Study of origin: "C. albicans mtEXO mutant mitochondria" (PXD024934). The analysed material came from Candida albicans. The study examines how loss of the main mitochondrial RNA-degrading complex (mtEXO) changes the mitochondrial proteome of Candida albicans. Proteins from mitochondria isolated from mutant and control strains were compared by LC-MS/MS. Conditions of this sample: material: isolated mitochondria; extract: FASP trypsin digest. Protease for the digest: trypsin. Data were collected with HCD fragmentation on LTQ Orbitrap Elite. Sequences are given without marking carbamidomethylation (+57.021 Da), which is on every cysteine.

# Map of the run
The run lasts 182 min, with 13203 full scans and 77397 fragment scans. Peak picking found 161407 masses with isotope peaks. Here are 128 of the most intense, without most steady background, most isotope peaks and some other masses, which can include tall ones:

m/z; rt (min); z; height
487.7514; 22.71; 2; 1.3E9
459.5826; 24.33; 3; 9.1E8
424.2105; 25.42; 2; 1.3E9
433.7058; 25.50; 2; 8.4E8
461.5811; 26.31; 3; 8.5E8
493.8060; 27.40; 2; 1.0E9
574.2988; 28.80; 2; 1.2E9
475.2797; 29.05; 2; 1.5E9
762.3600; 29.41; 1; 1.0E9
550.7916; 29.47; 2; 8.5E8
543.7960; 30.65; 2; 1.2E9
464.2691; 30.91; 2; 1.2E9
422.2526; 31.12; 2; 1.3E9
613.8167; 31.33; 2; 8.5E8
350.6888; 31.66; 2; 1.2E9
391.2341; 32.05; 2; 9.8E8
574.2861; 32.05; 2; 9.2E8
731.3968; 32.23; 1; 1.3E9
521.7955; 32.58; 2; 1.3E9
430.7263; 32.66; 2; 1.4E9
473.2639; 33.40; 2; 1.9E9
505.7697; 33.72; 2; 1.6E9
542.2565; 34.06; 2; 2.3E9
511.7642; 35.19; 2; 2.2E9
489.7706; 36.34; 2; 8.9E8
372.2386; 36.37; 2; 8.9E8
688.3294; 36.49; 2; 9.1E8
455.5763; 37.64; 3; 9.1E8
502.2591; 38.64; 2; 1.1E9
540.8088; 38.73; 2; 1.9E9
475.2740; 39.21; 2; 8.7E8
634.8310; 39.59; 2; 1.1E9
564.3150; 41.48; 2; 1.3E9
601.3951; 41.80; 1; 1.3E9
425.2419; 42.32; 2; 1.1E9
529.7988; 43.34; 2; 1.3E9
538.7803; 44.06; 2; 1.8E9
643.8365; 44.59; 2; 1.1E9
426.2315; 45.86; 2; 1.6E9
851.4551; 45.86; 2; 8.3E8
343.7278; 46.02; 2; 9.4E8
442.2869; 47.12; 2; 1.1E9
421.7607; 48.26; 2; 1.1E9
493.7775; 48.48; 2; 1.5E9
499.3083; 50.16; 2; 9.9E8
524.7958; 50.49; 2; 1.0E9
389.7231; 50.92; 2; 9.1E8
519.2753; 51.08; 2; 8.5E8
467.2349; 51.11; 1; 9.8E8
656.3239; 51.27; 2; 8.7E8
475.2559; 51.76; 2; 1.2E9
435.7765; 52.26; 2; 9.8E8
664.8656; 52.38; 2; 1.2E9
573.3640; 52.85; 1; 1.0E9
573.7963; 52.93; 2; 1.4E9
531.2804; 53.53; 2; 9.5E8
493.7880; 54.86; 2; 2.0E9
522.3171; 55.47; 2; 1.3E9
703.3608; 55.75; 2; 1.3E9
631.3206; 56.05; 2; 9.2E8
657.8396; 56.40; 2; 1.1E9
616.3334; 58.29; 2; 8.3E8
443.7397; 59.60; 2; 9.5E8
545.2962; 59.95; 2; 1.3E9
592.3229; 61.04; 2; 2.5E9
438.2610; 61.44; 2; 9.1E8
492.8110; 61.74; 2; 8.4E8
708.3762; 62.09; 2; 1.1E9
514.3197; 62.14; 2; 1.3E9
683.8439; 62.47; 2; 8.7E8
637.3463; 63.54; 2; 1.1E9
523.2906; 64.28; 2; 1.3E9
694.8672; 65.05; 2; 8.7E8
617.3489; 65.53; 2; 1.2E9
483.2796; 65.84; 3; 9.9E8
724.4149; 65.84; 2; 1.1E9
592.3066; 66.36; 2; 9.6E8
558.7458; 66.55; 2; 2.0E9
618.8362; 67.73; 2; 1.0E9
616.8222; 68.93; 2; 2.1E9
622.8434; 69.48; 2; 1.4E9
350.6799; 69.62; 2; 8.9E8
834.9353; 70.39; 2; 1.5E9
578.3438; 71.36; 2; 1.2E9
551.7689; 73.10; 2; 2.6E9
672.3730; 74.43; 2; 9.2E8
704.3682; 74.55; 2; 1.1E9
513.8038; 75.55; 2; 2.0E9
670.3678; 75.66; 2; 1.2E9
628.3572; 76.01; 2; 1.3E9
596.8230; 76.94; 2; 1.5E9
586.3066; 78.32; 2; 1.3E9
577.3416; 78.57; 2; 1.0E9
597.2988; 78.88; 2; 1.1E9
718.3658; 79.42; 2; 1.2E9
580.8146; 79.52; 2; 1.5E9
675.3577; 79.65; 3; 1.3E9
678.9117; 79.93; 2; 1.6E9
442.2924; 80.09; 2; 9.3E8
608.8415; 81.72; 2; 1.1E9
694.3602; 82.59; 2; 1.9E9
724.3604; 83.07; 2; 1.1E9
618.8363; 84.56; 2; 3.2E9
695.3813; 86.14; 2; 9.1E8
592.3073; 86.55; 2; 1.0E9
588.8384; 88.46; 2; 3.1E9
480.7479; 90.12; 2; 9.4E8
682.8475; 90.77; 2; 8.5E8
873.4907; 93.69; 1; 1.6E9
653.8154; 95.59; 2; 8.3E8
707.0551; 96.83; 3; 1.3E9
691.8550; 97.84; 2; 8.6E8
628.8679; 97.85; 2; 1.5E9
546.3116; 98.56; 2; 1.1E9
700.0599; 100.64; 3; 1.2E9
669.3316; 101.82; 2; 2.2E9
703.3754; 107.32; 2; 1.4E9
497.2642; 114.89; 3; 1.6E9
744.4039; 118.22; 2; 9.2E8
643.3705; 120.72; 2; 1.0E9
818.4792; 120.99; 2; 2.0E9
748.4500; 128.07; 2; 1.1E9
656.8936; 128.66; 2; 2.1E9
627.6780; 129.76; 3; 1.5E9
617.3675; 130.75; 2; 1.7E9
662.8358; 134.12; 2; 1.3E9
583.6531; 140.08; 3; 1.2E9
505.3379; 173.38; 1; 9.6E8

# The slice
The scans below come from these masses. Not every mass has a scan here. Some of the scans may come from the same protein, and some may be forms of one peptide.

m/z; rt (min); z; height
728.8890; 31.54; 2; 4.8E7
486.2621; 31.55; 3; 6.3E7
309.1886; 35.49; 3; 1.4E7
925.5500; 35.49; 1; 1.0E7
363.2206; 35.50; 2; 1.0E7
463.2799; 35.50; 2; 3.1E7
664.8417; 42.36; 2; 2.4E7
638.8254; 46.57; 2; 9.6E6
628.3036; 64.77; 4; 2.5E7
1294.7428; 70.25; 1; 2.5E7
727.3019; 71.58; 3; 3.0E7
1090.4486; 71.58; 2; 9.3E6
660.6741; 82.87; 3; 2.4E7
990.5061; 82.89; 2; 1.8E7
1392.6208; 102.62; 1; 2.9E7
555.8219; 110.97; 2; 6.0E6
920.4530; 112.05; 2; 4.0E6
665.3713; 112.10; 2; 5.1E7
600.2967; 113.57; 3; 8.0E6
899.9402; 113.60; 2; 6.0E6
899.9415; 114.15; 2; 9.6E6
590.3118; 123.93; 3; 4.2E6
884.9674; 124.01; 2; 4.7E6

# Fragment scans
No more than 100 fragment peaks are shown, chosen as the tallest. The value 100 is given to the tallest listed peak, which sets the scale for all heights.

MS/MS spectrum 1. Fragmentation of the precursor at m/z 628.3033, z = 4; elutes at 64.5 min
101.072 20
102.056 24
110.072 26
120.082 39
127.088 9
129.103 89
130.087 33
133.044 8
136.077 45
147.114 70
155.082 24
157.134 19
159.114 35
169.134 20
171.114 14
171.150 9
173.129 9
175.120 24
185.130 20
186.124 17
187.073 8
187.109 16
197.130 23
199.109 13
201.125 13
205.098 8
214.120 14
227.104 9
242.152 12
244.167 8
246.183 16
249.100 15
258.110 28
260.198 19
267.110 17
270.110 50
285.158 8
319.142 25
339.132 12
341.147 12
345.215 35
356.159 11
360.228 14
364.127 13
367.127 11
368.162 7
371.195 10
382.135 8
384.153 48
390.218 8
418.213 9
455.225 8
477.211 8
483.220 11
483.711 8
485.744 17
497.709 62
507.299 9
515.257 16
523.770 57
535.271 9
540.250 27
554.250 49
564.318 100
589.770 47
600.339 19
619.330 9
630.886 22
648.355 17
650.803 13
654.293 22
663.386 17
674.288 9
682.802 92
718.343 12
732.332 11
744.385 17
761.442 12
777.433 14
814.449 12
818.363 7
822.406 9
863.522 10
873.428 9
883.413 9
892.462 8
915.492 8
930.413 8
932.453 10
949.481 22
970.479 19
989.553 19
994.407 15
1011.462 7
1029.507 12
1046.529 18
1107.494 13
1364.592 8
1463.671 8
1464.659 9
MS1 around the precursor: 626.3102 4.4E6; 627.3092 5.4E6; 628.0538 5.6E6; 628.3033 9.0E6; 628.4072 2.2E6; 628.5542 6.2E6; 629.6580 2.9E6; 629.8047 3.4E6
Proposed peptide: unassigned

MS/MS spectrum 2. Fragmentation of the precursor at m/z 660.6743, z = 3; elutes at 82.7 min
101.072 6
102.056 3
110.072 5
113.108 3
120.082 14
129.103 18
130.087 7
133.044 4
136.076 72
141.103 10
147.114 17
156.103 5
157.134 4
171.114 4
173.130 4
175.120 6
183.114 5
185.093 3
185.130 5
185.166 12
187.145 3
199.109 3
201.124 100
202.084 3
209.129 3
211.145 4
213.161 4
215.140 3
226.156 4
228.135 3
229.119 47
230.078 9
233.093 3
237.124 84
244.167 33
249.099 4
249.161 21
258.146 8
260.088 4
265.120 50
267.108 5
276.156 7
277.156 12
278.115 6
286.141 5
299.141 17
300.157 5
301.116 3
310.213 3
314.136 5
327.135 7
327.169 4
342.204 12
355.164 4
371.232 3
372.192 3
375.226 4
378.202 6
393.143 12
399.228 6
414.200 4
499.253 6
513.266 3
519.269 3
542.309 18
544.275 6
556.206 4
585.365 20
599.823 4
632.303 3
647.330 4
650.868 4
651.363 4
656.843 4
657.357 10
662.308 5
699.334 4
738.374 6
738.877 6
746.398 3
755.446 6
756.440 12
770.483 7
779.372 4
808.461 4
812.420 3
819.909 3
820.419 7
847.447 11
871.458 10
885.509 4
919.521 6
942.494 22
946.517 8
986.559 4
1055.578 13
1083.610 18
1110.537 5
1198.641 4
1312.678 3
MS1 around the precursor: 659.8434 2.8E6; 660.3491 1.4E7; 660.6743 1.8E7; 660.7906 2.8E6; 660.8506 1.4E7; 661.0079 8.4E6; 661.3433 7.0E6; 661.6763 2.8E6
Proposed peptide: DILYYNDPTDGKPLVEK - 99%
Protein: 6-phosphogluconate dehydrogenase, decarboxylating (DOR14, O13287)
Annotated peaks: 201.124 = a2, 136.076 = Y immonium, 229.119 = b2, 585.365 = y5, 129.103 = y1-H2O, 542.309 = y10 2+, 1083.610 = y10, 147.114 = y1, 342.204 = b3, 393.143 = int. YND, 258.146 = y2-H2O, 276.156 = y2, 130.087 = y1-NH3, 770.483 = y7, 499.253 = int. PTDGK, 738.877 = y13 2+ isotope, 738.374 = y13 2+, 314.136 = int. DPT, 556.206 = int. YYND, 656.843 = y12 2+, 599.823 = y11 2+, 375.226 = y3, 986.559 = y9, 1198.641 = y11, 885.509 = y8, 819.909 = y14 2+, 1312.678 = y12, 102.056 = E immonium, 310.213 = int. PLV
Probable second peptide in the scan: TYIADVINADPK, 2+, precursor 660.35. Ions: 244.167 = y2, 265.120 = b2, 378.202 = b3, 544.275 = y5, 657.357 = y6, 871.458 = y8, 942.494 = y9, 1055.578 = y10

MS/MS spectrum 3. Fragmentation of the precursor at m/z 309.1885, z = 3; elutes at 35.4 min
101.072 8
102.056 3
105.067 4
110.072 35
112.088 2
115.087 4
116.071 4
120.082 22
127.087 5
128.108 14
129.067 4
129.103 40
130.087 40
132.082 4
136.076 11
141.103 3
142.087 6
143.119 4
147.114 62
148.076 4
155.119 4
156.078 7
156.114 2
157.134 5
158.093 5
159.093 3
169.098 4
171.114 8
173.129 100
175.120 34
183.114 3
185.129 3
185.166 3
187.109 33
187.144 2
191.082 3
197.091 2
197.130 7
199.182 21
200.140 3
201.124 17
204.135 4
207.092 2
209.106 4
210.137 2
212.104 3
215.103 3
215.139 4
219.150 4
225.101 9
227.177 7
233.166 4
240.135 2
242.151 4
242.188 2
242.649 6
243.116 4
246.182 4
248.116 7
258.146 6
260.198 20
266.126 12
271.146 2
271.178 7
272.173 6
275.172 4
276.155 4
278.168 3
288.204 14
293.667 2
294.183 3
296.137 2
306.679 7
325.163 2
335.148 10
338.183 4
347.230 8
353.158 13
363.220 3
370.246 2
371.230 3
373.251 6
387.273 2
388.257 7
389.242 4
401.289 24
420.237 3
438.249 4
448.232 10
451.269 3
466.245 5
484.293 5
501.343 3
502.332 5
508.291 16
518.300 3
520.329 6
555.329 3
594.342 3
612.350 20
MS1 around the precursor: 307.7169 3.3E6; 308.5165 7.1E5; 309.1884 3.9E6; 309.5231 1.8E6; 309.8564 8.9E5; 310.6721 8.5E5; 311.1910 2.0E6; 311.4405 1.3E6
Proposed peptide: SILGAHSIK - 99%
Protein: 6-phosphogluconate dehydrogenase, decarboxylating (DOR14, O13287)
Annotated peaks: 173.129 = a2, 147.114 = y1, 130.087 = y1-NH3, 129.103 = y1-H2O, 110.072 = H immonium, 612.350 = y6, 260.198 = y2, 201.124 = b2, 353.158 = int. GAHS, 266.126 = int. GAH, 347.230 = y3, 306.679 = y6 2+, 242.649 = y4 2+, 484.293 = y4, 242.151 = int. LGA, 338.183 = int. HSI, 555.329 = y5, 183.114 = b2-H2O, 363.220 = y7 2+, 371.230 = b4, 594.342 = y6-H2O, 278.168 = y5 2+, 296.137 = int. AHS, 242.188 = y2-H2O

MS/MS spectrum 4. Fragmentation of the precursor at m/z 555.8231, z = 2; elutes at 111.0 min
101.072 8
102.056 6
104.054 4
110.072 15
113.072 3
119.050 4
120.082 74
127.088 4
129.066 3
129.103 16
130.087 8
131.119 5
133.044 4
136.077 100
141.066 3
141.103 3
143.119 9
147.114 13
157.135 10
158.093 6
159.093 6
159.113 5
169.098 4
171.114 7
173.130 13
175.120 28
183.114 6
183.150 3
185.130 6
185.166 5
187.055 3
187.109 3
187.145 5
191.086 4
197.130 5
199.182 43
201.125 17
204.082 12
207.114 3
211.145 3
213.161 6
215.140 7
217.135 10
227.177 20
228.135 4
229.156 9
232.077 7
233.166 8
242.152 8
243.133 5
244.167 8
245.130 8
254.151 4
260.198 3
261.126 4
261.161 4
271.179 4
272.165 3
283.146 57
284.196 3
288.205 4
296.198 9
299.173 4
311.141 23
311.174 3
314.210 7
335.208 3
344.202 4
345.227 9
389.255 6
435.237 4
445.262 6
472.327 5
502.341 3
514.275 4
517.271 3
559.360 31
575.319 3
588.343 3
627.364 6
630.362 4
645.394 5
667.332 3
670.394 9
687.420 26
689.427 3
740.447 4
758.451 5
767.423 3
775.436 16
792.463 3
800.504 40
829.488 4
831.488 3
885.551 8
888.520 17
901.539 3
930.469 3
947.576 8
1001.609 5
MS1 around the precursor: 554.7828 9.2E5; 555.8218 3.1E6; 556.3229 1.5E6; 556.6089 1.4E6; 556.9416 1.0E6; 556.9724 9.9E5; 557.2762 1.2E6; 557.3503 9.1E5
Proposed peptide: YFLQGITLR - 99%
Protein: Inclusion body clearance protein IML2 (IML2, Q59ZW2)
Annotated peaks: 136.077 = Y immonium, 120.082 = F immonium, 283.146 = a2, 800.504 = y7, 559.360 = y5, 175.120 = y1, 687.420 = y6, 311.141 = b2, 143.119 = int. GI-CO, 670.394 = y6-NH3, 947.576 = y8, 233.166 = int. FL-CO, 101.072 = Q immonium, 242.152 = int. LQ, 215.140 = int. IT, 171.114 = int. GI, 389.255 = y3, 158.093 = y1-NH3, 197.130 = int. IT-H2O, 187.145 = int. IT-CO, 299.173 = int. LQG, 271.179 = y2-NH3, 288.205 = y2, 261.161 = int. FL, 502.341 = y4, 335.208 = y6-H2O 2+

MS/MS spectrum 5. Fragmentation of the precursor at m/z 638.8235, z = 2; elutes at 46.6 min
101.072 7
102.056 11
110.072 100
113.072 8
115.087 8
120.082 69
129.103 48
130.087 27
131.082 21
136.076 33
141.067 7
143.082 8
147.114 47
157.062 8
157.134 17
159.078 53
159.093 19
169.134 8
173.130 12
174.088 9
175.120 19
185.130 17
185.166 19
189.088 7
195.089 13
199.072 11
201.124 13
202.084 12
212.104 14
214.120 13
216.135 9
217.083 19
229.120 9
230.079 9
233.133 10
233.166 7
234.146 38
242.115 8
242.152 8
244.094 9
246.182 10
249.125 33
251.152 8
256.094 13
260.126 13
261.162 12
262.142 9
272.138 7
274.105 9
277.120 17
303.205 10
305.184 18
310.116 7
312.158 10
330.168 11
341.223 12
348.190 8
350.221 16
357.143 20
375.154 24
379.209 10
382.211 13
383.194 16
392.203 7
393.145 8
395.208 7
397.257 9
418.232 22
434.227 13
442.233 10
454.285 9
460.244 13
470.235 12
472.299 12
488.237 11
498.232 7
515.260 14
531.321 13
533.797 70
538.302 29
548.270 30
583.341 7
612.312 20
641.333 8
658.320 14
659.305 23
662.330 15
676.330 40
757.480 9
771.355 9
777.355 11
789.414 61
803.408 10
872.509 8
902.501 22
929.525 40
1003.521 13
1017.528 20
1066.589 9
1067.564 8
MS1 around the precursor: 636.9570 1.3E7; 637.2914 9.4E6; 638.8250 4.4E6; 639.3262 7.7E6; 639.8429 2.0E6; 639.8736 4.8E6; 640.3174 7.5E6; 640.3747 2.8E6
Proposed peptide: TGTDLLQNEASK - 99%
Protein: Inclusion body clearance protein IML2 (IML2, Q59ZW2)
Annotated peaks: 789.414 = y7, 159.078 = b2, 129.103 = y1-H2O, 147.114 = y1, 676.330 = y6, 234.146 = y2, 548.270 = y5, 130.087 = y1-NH3, 375.154 = b4, 659.305 = y6-NH3, 902.501 = y8, 131.082 = a2, 357.143 = b4-H2O, 1017.528 = y9, 305.184 = y3, 658.320 = y6-H2O, 256.094 = int. GTD-H2O, 460.244 = a5, 260.126 = b3, 434.227 = y4, 488.237 = b5, 330.168 = int. TDL, 102.056 = E immonium, 312.158 = int. TDL-H2O, 216.135 = y2-H2O, 274.105 = int. GTD, 242.115 = b3-H2O, 101.072 = Q immonium, 395.208 = y7 2+, 141.067 = b2-H2O

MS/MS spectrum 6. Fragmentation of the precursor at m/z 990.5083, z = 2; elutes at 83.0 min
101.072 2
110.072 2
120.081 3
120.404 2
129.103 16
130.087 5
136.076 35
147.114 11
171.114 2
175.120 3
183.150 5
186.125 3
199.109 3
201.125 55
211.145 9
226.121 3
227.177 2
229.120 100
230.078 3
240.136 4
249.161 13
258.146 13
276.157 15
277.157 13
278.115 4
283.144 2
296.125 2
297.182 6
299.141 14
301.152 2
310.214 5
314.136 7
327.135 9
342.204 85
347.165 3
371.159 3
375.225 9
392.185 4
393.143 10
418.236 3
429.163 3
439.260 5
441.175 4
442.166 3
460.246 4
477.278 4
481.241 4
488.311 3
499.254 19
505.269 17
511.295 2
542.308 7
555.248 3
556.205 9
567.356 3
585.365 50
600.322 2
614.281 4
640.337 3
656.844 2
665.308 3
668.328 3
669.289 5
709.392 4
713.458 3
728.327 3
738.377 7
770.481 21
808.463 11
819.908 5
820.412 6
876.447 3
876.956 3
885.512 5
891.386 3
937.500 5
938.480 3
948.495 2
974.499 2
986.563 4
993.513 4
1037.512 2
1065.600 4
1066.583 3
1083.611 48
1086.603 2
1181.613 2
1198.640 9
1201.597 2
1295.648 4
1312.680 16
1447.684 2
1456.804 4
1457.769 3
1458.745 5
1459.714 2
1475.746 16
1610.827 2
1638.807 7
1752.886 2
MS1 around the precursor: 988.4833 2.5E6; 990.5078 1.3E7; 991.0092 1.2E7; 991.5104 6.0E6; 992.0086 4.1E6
The same neutral mass as scan 2, in a different charge state and at about the same time. The peaks in common include scan 2's y9, y10, y10 2+, y11, y12, y12 2+, y13 2+ and y14 2+.
Proposed peptide: DILYYNDPTDGKPLVEK - 99%
Protein: 6-phosphogluconate dehydrogenase, decarboxylating (DOR14, O13287)
Annotated peaks: 229.120 = b2, 342.204 = b3, 201.125 = a2, 585.365 = y5, 1083.611 = y10, 136.076 = Y immonium, 770.481 = y7, 499.254 = int. PTDGK, 505.269 = b4, 129.103 = y1-H2O, 1475.746 = y13, 1312.680 = y12, 276.157 = y2, 299.141 = int. YY-CO, 258.146 = y2-H2O, 249.161 = int. LY-CO, 277.157 = int. LY, 147.114 = y1, 393.143 = int. YND, 375.225 = y3, 1198.640 = y11, 327.135 = int. YY, 211.145 = int. PL, 556.205 = int. YYND, 1638.807 = y14, 738.377 = y13 2+, 314.136 = int. DPT, 542.308 = y10 2+, 820.412 = y14 2+ isotope, 819.908 = y14 2+, 310.214 = int. PLV, 130.087 = y1-NH3, 439.260 = int. PLVE, 885.512 = y8, 183.150 = int. PL-CO, 278.115 = int. YN, 1065.600 = y10-H2O, 1295.648 = y12-NH3, 986.563 = y9, 876.956 = y15 2+ isotope, 567.356 = y5-H2O, 668.328 = b5, 429.163 = int. DPTD, 199.109 = int. PT, 371.159 = int. PTDG, 876.447 = y15 2+, 186.125 = int. GK, 488.311 = y4, 230.078 = int. ND, 713.458 = y6, 640.337 = a5, 1066.583 = y10-NH3, 301.152 = int. DGK, 227.177 = int. IL, 171.114 = int. PT-CO, 656.844 = y12 2+, 1181.613 = y11-NH3, 296.125 = int. DPT-H2O

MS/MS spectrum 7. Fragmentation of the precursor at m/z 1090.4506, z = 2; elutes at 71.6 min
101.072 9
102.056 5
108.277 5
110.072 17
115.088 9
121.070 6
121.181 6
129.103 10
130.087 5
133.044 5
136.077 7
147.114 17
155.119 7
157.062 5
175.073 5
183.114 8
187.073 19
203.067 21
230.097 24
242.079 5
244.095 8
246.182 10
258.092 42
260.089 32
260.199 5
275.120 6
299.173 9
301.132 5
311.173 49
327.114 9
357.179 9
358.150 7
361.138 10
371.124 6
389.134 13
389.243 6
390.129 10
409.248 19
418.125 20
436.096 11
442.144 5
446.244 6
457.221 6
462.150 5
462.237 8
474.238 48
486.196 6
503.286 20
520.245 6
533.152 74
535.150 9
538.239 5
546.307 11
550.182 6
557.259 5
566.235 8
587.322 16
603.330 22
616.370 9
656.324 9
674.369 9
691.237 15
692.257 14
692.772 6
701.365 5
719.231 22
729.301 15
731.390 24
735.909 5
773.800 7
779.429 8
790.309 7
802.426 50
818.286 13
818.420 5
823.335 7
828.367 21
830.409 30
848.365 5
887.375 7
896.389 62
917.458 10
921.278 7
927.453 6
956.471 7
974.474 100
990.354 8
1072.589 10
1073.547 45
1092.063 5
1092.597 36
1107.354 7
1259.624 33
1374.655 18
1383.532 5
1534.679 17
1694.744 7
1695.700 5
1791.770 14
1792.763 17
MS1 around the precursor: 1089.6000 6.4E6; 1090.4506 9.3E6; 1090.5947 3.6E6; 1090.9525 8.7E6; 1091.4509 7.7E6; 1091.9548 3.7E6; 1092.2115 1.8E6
Proposed peptide: SDGEPCCDWVGDAGAGHYVK - 99%
Protein: 6-phosphogluconate dehydrogenase, decarboxylating (DOR14, O13287)
Annotated peaks: 974.474 = y10, 533.152 = int. PCCD, 896.389 = y16 2+, 802.426 = y8, 1073.547 = y11, 258.092 = int. PC, 1259.624 = y12, 260.089 = b3, 731.390 = y7, 230.097 = int. PC-CO, 719.231 = int. PCCDW, 603.330 = y5, 203.067 = b2, 418.125 = int. PCC, 409.248 = y3, 187.073 = int. GE, 1374.655 = y13, 1792.763 = y16 isotope, 147.114 = y1, 1534.679 = y14, 110.072 = H immonium, 1791.770 = y16, 389.134 = b4, 436.096 = int. CCD, 546.307 = y4, 917.458 = y9, 361.138 = a4, 246.182 = y2, 129.103 = y1-H2O, 674.369 = y6, 244.095 = int. GDA, 956.471 = y10-H2O, 136.077 = Y immonium, 887.375 = y16-H2O 2+, 358.150 = int. GHY, 1107.354 = b9, 921.278 = b8, 371.124 = b4-H2O, 457.221 = int. GHYV, 175.073 = a2, 133.044 = C(cam) immonium, 301.132 = int. HY, 130.087 = y1-NH3, 102.056 = E immonium, 462.150 = int. CDW, 242.079 = b3-H2O

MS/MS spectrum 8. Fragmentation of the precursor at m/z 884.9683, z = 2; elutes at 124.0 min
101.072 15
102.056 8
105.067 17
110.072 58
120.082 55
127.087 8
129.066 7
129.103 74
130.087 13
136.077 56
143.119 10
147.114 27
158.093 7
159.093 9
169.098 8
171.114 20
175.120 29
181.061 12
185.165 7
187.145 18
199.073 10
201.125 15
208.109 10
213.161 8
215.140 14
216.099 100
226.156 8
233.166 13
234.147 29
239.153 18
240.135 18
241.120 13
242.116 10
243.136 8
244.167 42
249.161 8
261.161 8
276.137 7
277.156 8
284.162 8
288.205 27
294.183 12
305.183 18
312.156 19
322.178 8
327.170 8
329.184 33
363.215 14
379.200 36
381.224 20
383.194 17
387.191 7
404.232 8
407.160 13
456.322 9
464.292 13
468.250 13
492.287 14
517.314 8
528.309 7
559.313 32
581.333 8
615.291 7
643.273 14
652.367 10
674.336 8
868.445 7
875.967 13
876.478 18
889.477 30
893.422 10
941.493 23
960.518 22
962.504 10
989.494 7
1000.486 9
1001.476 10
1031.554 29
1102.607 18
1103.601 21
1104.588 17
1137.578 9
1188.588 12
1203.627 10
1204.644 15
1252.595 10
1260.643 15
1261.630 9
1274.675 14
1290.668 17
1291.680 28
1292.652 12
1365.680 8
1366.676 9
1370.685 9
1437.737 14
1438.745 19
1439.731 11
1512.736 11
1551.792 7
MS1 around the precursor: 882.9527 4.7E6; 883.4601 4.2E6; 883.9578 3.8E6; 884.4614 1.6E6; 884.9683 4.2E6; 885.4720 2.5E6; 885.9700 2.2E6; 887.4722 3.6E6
Proposed peptide: KQFIDDLEQALYASK - 99%
Protein: 6-phosphogluconate dehydrogenase, decarboxylating (DOR14, O13287)
Annotated peaks: 129.103 = y1-H2O, 136.077 = Y immonium, 120.082 = F immonium, 234.147 = y2, 147.114 = y1, 239.153 = b2-H2O, 305.183 = y3, 240.135 = b2-NH3, 101.072 = Q immonium, 468.250 = y4, 875.967 = prec-H2O 2+, 130.087 = y1-NH3, 1188.588 = b10, 1512.736 = y13, 1252.595 = y11, 652.367 = y6, 1137.578 = y10, 1366.676 = y12 isotope, 404.232 = b3, 674.336 = y12-H2O 2+, 581.333 = y5, 1365.680 = y12, 102.056 = E immonium, 517.314 = b4, 989.494 = b8

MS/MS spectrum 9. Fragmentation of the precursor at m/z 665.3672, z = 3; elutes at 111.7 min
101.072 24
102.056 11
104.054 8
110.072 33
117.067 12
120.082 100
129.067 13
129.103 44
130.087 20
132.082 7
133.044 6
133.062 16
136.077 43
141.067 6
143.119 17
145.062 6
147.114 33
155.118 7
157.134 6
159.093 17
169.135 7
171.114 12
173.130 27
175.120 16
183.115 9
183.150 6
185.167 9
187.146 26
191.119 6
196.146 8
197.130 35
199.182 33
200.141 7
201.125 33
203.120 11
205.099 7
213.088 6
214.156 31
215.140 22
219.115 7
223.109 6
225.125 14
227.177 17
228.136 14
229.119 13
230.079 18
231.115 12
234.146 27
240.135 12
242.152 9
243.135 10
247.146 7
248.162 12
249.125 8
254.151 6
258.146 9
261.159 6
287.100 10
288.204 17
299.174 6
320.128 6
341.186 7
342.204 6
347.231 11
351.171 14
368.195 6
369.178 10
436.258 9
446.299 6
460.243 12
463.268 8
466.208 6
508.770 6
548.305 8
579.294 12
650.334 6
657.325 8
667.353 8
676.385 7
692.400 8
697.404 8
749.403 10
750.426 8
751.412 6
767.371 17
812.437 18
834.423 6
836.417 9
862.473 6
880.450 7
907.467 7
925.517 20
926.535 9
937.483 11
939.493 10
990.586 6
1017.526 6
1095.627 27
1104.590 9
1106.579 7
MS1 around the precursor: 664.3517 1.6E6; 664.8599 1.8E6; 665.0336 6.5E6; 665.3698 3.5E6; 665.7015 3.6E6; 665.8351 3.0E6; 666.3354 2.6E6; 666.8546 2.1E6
Proposed peptide: QLGSINDGLGLLDNHVISK as its M+1 isotope - 99%
Protein: Inclusion body clearance protein IML2 (IML2, Q59ZW2)
Annotated peaks: 129.103 = y1-H2O, 147.114 = y1, 110.072 = H immonium, 214.156 = a2, 234.146 = y2, 1095.627 = y10, 101.072 = a1, 215.140 = y4-NH3 2+, 130.087 = y1-NH3, 925.517 = y8, 812.437 = y7, 767.371 = b8-H2O, 228.136 = int. GLG, 225.125 = b2-NH3, 240.135 = int. LGS-H2O, 347.231 = y3, 937.483 = b10-H2O, 369.178 = b4-NH3, 287.100 = int. NDG, 258.146 = int. LGS, 242.152 = b2, 697.404 = y6, 368.195 = b4-H2O, 342.204 = int. LLD, 446.299 = y4, 466.208 = int. DNHV, 299.174 = b3

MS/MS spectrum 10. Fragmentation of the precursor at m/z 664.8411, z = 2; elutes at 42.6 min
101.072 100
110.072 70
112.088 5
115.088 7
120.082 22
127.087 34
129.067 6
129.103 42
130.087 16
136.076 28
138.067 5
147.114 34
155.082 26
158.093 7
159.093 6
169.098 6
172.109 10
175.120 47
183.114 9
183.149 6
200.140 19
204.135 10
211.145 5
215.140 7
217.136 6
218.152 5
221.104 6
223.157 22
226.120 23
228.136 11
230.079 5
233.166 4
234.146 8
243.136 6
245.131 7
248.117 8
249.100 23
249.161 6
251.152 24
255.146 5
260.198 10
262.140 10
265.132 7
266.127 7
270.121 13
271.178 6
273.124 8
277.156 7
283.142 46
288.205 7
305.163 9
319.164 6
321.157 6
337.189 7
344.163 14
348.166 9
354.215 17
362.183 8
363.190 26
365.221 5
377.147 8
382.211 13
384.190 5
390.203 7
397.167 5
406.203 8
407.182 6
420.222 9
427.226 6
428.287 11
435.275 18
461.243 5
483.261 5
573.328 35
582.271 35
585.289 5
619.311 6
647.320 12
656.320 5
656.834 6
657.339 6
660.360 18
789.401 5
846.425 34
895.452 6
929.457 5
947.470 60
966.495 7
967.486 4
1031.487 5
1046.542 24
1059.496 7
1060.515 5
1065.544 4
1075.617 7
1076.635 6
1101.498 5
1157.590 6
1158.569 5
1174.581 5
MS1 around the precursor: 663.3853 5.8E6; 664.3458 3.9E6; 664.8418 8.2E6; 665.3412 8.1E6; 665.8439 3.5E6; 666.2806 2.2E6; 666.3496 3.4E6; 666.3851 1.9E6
Proposed peptide: GPQVTGESPITDK - 99%
Protein: 6-phosphogluconate dehydrogenase, decarboxylating (DOR14, O13287)
Annotated peaks: 101.072 = Q immonium, 947.470 = y9, 283.142 = b3, 129.103 = y1-H2O, 573.328 = y5, 147.114 = y1, 846.425 = y8, 127.087 = a2, 363.190 = y3, 155.082 = b2, 1046.542 = y10, 660.360 = y6, 354.215 = a4, 130.087 = y1-NH3, 382.211 = b4, 262.140 = y2, 966.495 = b10, 265.132 = b3-H2O, 483.261 = b5, 929.457 = y9-H2O, 789.401 = y7, 255.146 = a3

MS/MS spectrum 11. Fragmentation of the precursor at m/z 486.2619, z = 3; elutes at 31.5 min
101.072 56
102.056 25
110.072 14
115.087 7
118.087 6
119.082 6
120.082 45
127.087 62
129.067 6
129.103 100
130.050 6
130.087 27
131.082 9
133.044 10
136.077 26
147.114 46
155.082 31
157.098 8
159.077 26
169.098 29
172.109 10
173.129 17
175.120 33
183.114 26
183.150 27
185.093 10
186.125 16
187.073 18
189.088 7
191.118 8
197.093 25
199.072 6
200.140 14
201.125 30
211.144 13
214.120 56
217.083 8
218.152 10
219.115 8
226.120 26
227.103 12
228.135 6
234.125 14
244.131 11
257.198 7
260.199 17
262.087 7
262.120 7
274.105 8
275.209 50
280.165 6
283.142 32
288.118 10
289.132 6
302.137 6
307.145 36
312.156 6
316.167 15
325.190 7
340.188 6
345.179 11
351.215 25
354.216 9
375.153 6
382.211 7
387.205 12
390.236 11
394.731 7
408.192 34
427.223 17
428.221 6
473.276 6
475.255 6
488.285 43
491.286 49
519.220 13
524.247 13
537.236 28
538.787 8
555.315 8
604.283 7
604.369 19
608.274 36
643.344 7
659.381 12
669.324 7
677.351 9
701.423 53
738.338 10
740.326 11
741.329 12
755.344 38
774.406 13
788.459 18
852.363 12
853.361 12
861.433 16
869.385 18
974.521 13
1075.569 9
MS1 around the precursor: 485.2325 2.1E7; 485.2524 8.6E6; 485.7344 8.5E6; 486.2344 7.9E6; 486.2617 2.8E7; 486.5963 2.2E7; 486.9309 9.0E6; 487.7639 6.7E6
Relative to scan 10, this peptide measures about 128.10 Da heavier. Recurring here: that scan's b2, b3, b4 and y1. Moved by the same mass: scan 10's y2 to 390.236 (y3 here), y3 to 491.286 (y4 here), y5 to 701.423 (y6 here), y6 to 788.459 (y7 here), y8 to 974.521 (y9 here).
Proposed peptide: GPQVTGESPITDKK - 99%
Protein: 6-phosphogluconate dehydrogenase, decarboxylating (DOR14, O13287)
Annotated peaks: 129.103 = y1-H2O, 127.087 = a2, 101.072 = Q immonium, 701.423 = y6, 275.209 = y2, 491.286 = y4, 147.114 = y1, 283.142 = b3, 155.082 = b2, 130.087 = y1-NH3, 351.215 = y6 2+, 102.056 = E immonium, 604.369 = y5, 788.459 = y7, 427.223 = int. ESPI, 974.521 = y9, 345.179 = int. TDK, 390.236 = y3, 354.216 = a4, 1075.569 = y10, 555.315 = int. PITDK, 274.105 = int. GES, 382.211 = b4, 643.344 = y12-NH3 2+, 257.198 = y2-H2O, 669.324 = b7, 394.731 = y7 2+, 325.190 = int. PQV, 375.153 = int. TGES, 473.276 = y4-H2O
Probable second peptide in the scan: VNFAETCK, 2+, precursor 484.73. Ions: 214.120 = b2, 307.145 = y2, 408.192 = y3, 537.236 = y4, 608.274 = y5, 755.344 = y6, 869.385 = y7

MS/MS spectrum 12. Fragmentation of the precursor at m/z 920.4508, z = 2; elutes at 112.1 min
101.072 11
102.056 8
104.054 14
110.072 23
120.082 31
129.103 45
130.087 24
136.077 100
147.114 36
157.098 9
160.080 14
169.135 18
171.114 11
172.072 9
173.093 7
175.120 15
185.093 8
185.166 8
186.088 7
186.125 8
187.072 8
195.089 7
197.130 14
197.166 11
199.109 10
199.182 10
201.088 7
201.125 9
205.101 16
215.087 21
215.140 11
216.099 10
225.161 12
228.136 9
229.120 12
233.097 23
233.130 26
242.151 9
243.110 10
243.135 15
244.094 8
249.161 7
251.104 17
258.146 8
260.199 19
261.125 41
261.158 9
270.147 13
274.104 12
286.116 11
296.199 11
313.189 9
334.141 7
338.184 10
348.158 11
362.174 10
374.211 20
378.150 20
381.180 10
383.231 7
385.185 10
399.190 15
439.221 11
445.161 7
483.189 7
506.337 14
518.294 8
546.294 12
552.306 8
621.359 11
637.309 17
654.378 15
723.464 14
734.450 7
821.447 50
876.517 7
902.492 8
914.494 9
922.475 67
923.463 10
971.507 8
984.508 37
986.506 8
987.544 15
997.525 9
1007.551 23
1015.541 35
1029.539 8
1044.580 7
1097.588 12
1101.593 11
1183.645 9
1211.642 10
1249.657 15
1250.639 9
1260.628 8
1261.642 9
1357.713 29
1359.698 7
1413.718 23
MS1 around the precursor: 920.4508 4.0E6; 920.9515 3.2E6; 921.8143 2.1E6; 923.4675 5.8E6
Proposed peptide: MTYSPYIYPTALYEK - 99%
Protein: Inclusion body clearance protein IML2 (IML2, Q59ZW2)
Annotated peaks: 136.077 = Y immonium, 821.447 = y7, 129.103 = y1-H2O, 984.508 = y8, 147.114 = y1, 1357.713 = y11, 130.087 = y1-NH3, 233.097 = b2, 215.087 = b2-H2O, 378.150 = b3-H2O, 374.211 = int. PYI, 205.101 = a2, 104.054 = M immonium, 270.147 = int. PTA, 546.294 = int. PTALY, 1097.588 = y9, 439.221 = y3, 348.158 = int. YSP, 362.174 = int. YPT, 258.146 = y2-H2O, 552.306 = y4, 102.056 = E immonium, 483.189 = b4, 383.231 = int. PTAL

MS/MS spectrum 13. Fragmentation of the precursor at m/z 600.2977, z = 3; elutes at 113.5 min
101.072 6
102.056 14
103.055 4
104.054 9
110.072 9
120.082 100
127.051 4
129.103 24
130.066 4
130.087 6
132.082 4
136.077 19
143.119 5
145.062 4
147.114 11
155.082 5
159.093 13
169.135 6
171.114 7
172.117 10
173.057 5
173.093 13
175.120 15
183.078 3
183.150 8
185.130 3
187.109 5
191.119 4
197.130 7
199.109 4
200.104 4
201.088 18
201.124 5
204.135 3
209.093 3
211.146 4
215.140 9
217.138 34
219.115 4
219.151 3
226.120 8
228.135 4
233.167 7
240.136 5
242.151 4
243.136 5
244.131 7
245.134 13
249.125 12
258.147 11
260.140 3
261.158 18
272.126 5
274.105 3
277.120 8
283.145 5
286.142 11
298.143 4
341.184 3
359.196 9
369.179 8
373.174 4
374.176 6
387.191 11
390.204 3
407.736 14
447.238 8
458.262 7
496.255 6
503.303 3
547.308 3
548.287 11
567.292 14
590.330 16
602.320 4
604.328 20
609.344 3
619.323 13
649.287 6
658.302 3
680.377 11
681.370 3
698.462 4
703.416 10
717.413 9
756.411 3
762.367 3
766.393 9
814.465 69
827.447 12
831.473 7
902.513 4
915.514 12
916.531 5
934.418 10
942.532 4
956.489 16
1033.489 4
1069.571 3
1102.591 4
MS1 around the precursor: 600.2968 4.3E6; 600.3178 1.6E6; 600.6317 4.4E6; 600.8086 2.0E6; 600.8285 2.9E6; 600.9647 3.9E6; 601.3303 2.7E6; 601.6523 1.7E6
Proposed peptide: FEDKEIGDVFATWNK - 99%
Protein: 6-phosphogluconate dehydrogenase, decarboxylating (DOR14, O13287)
Annotated peaks: 120.082 = F immonium, 129.103 = y1-H2O, 261.158 = y2, 567.292 = y10-NH3 2+, 102.056 = E immonium, 159.093 = W immonium, 619.323 = y5, 249.125 = a2, 147.114 = y1, 286.142 = int. IGD, 548.287 = y4, 934.418 = b8, 766.393 = y6, 447.238 = y3, 277.120 = b2, 244.131 = y2-NH3, 130.087 = y1-NH3, 649.287 = b5, 272.126 = int. GDV, 1033.489 = b9, 373.174 = b6-NH3 2+, 762.367 = b6

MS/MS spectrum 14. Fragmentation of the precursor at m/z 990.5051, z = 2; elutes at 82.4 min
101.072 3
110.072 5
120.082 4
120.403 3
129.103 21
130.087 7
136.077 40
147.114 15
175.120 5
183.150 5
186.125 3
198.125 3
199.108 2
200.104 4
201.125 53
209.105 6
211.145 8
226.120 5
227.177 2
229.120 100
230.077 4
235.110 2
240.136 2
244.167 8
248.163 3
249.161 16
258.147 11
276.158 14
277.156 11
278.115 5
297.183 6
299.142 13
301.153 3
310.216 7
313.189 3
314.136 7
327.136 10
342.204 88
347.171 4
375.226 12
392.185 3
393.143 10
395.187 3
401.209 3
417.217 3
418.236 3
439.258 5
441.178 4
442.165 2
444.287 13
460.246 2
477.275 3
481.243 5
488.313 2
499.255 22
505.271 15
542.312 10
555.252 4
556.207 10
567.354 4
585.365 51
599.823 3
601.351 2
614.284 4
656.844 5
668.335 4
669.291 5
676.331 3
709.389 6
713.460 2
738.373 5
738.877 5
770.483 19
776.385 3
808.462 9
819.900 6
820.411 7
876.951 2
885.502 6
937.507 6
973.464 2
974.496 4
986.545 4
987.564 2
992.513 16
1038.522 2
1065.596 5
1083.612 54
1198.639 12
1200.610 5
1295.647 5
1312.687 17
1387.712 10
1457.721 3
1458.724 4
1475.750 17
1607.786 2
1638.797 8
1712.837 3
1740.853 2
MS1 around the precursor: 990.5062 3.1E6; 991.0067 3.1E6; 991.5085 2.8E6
Same neutral mass as scan 2, in a different charge state and at about the same time. Shared peaks include that scan's y10, y10 2+, y11, y11 2+, y12, y12 2+, y13 2+ and y14 2+.
Proposed peptide: DILYYNDPTDGKPLVEK - 99%
Protein: 6-phosphogluconate dehydrogenase, decarboxylating (DOR14, O13287)
Annotated peaks: 229.120 = b2, 342.204 = b3, 1083.612 = y10, 201.125 = a2, 585.365 = y5, 136.077 = Y immonium, 499.255 = int. PTDGK, 129.103 = y1-H2O, 770.483 = y7, 1312.687 = y12, 1475.750 = y13, 249.161 = int. LY-CO, 505.271 = b4, 147.114 = y1, 276.158 = y2, 299.142 = int. YY-CO, 1198.639 = y11, 375.226 = y3, 277.156 = int. LY, 258.147 = y2-H2O, 393.143 = int. YND, 556.207 = int. YYND, 542.312 = y10 2+, 327.136 = int. YY, 1638.797 = y14, 211.145 = int. PL, 130.087 = y1-NH3, 314.136 = int. DPT, 310.216 = int. PLV, 819.900 = y14 2+, 885.502 = y8, 1065.596 = y10-H2O, 278.115 = int. YN, 439.258 = int. PLVE, 183.150 = int. PL-CO, 738.877 = y13 2+ isotope, 1295.647 = y12-NH3, 738.373 = y13 2+, 656.844 = y12 2+, 986.545 = y9, 441.178 = int. YYN, 668.335 = b5, 1458.724 = y13-NH3, 567.354 = y5-H2O, 230.077 = int. ND, 186.125 = int. GK, 301.153 = int. DGK, 599.823 = y11 2+, 477.275 = a4, 1457.721 = y13-H2O, 227.177 = int. IL, 713.460 = y6, 488.313 = y4, 199.108 = int. PT

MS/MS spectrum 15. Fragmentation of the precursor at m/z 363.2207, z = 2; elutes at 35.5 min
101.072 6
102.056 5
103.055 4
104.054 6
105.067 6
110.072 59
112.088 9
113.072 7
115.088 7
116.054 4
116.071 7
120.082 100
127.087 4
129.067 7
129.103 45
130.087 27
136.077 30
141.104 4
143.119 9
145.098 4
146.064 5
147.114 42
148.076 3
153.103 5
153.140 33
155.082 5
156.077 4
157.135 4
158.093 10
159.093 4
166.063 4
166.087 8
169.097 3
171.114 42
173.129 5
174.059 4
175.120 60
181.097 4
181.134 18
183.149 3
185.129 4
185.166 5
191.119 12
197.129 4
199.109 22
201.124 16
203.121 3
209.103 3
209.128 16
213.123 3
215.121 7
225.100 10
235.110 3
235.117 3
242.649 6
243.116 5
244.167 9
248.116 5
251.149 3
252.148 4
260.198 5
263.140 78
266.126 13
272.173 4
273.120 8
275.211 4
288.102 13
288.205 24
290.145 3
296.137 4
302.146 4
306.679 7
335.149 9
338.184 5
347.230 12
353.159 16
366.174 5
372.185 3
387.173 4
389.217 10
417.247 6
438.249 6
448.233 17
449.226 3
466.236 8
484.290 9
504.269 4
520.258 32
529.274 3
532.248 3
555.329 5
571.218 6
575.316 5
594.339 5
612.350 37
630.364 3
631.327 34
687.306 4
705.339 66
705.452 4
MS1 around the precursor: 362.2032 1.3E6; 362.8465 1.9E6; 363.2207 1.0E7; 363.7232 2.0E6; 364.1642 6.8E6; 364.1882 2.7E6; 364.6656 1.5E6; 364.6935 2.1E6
Relative to scan 3, the neutral mass is about 200.12 Da lighter. The two peak together, so the shorter may have broken off the longer in the ion source. Recurring here: that scan's y1, y2, y3, y4, y4 2+, y5, y6 and y6 2+. Moved by the same mass: that scan's b4 to 171.114 (b2 here).
Proposed peptide: LGAHSIK - 99%
Protein: 6-phosphogluconate dehydrogenase, decarboxylating (DOR14, O13287)
Annotated peaks: 110.072 = H immonium, 129.103 = y1-H2O, 171.114 = b2, 147.114 = y1, 612.350 = y6, 130.087 = y1-NH3, 448.233 = b5-H2O, 353.159 = int. GAHS, 266.126 = int. GAH, 347.230 = y3, 484.290 = y4, 143.119 = a2, 306.679 = y6 2+, 242.649 = y4 2+, 338.184 = int. HSI, 260.198 = y2, 594.339 = y6-H2O, 555.329 = y5, 153.103 = b2-H2O, 296.137 = int. AHS

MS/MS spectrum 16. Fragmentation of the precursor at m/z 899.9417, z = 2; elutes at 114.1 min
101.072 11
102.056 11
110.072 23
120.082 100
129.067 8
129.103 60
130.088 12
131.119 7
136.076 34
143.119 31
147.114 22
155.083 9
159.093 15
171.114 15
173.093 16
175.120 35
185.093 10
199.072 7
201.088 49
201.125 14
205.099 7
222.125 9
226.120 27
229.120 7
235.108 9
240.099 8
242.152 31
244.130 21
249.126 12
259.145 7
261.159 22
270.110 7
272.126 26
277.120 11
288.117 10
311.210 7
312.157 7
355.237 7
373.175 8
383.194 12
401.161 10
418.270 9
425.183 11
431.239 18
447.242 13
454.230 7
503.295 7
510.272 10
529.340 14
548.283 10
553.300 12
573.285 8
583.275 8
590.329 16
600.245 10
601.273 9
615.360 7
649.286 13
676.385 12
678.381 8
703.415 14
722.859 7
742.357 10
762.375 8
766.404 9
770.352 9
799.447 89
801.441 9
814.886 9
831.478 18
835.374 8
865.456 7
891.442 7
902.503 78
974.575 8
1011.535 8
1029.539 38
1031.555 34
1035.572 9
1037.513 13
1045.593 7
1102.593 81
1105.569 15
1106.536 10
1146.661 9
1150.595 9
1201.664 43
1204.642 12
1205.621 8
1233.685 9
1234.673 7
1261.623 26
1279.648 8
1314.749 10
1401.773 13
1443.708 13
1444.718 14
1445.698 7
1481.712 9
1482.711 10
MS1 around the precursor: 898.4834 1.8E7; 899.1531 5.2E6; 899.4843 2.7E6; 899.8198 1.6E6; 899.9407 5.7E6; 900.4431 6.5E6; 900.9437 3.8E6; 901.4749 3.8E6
Same neutral mass as scan 13, at another charge. Shared peaks include that scan's b2, b5, b6, y1, y2, y3, y4 and y6.
Proposed peptide: FEDKEIGDVFATWNK - 99%
Protein: 6-phosphogluconate dehydrogenase, decarboxylating (DOR14, O13287)
Annotated peaks: 120.082 = F immonium, 129.103 = y1-H2O, 1261.623 = y11-H2O, 261.159 = y2, 147.114 = y1, 244.130 = y2-NH3, 159.093 = W immonium, 1037.513 = y9, 447.242 = y3, 649.286 = b5, 130.088 = y1-NH3, 249.126 = a2, 102.056 = E immonium, 277.120 = b2, 548.283 = y4, 1150.595 = y10, 766.404 = y6, 1279.648 = y11, 762.375 = b6, 891.442 = prec-NH3 2+, 865.456 = y7

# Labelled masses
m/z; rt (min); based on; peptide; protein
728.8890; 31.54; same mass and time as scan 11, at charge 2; GPQVTGESPITDKK; DOR14
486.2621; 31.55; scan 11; GPQVTGESPITDKK; DOR14
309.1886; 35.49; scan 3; SILGAHSIK; DOR14
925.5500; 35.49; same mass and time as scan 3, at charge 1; SILGAHSIK; DOR14
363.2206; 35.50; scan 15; LGAHSIK; DOR14
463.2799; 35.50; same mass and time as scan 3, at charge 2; SILGAHSIK; DOR14
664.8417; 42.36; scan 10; GPQVTGESPITDK; DOR14
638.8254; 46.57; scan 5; TGTDLLQNEASK; IML2
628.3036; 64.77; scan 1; no label; -
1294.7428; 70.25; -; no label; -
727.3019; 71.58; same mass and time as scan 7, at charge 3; SDGEPCCDWVGDAGAGHYVK; DOR14
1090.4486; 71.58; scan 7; SDGEPCCDWVGDAGAGHYVK; DOR14
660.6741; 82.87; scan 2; DILYYNDPTDGKPLVEK; DOR14
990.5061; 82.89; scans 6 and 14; DILYYNDPTDGKPLVEK; DOR14
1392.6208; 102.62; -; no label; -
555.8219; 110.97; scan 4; YFLQGITLR; IML2
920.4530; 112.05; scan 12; MTYSPYIYPTALYEK; IML2
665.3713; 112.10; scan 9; QLGSINDGLGLLDNHVISK as its M+1 isotope; IML2
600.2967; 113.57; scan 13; FEDKEIGDVFATWNK; DOR14
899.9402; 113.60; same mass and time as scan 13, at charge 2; FEDKEIGDVFATWNK; DOR14
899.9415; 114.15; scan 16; FEDKEIGDVFATWNK; DOR14
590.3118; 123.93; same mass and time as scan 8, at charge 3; KQFIDDLEQALYASK; DOR14
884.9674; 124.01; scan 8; KQFIDDLEQALYASK; DOR14

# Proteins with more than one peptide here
- Scans 2, 3, 6, 7, 8, 10, 11, 13, 14, 15 and 16: 8 peptides of 6-phosphogluconate dehydrogenase, decarboxylating (DOR14, O13287). These scans cover residues 76-84, 189-208, 235-249, 262-278 and 331-358 of its 517 residues.
- Scans 4, 5, 9 and 12: 4 peptides of Inclusion body clearance protein IML2 (IML2, Q59ZW2). These scans cover residues 60-71, 748-775 and 790-804 of its 866 residues.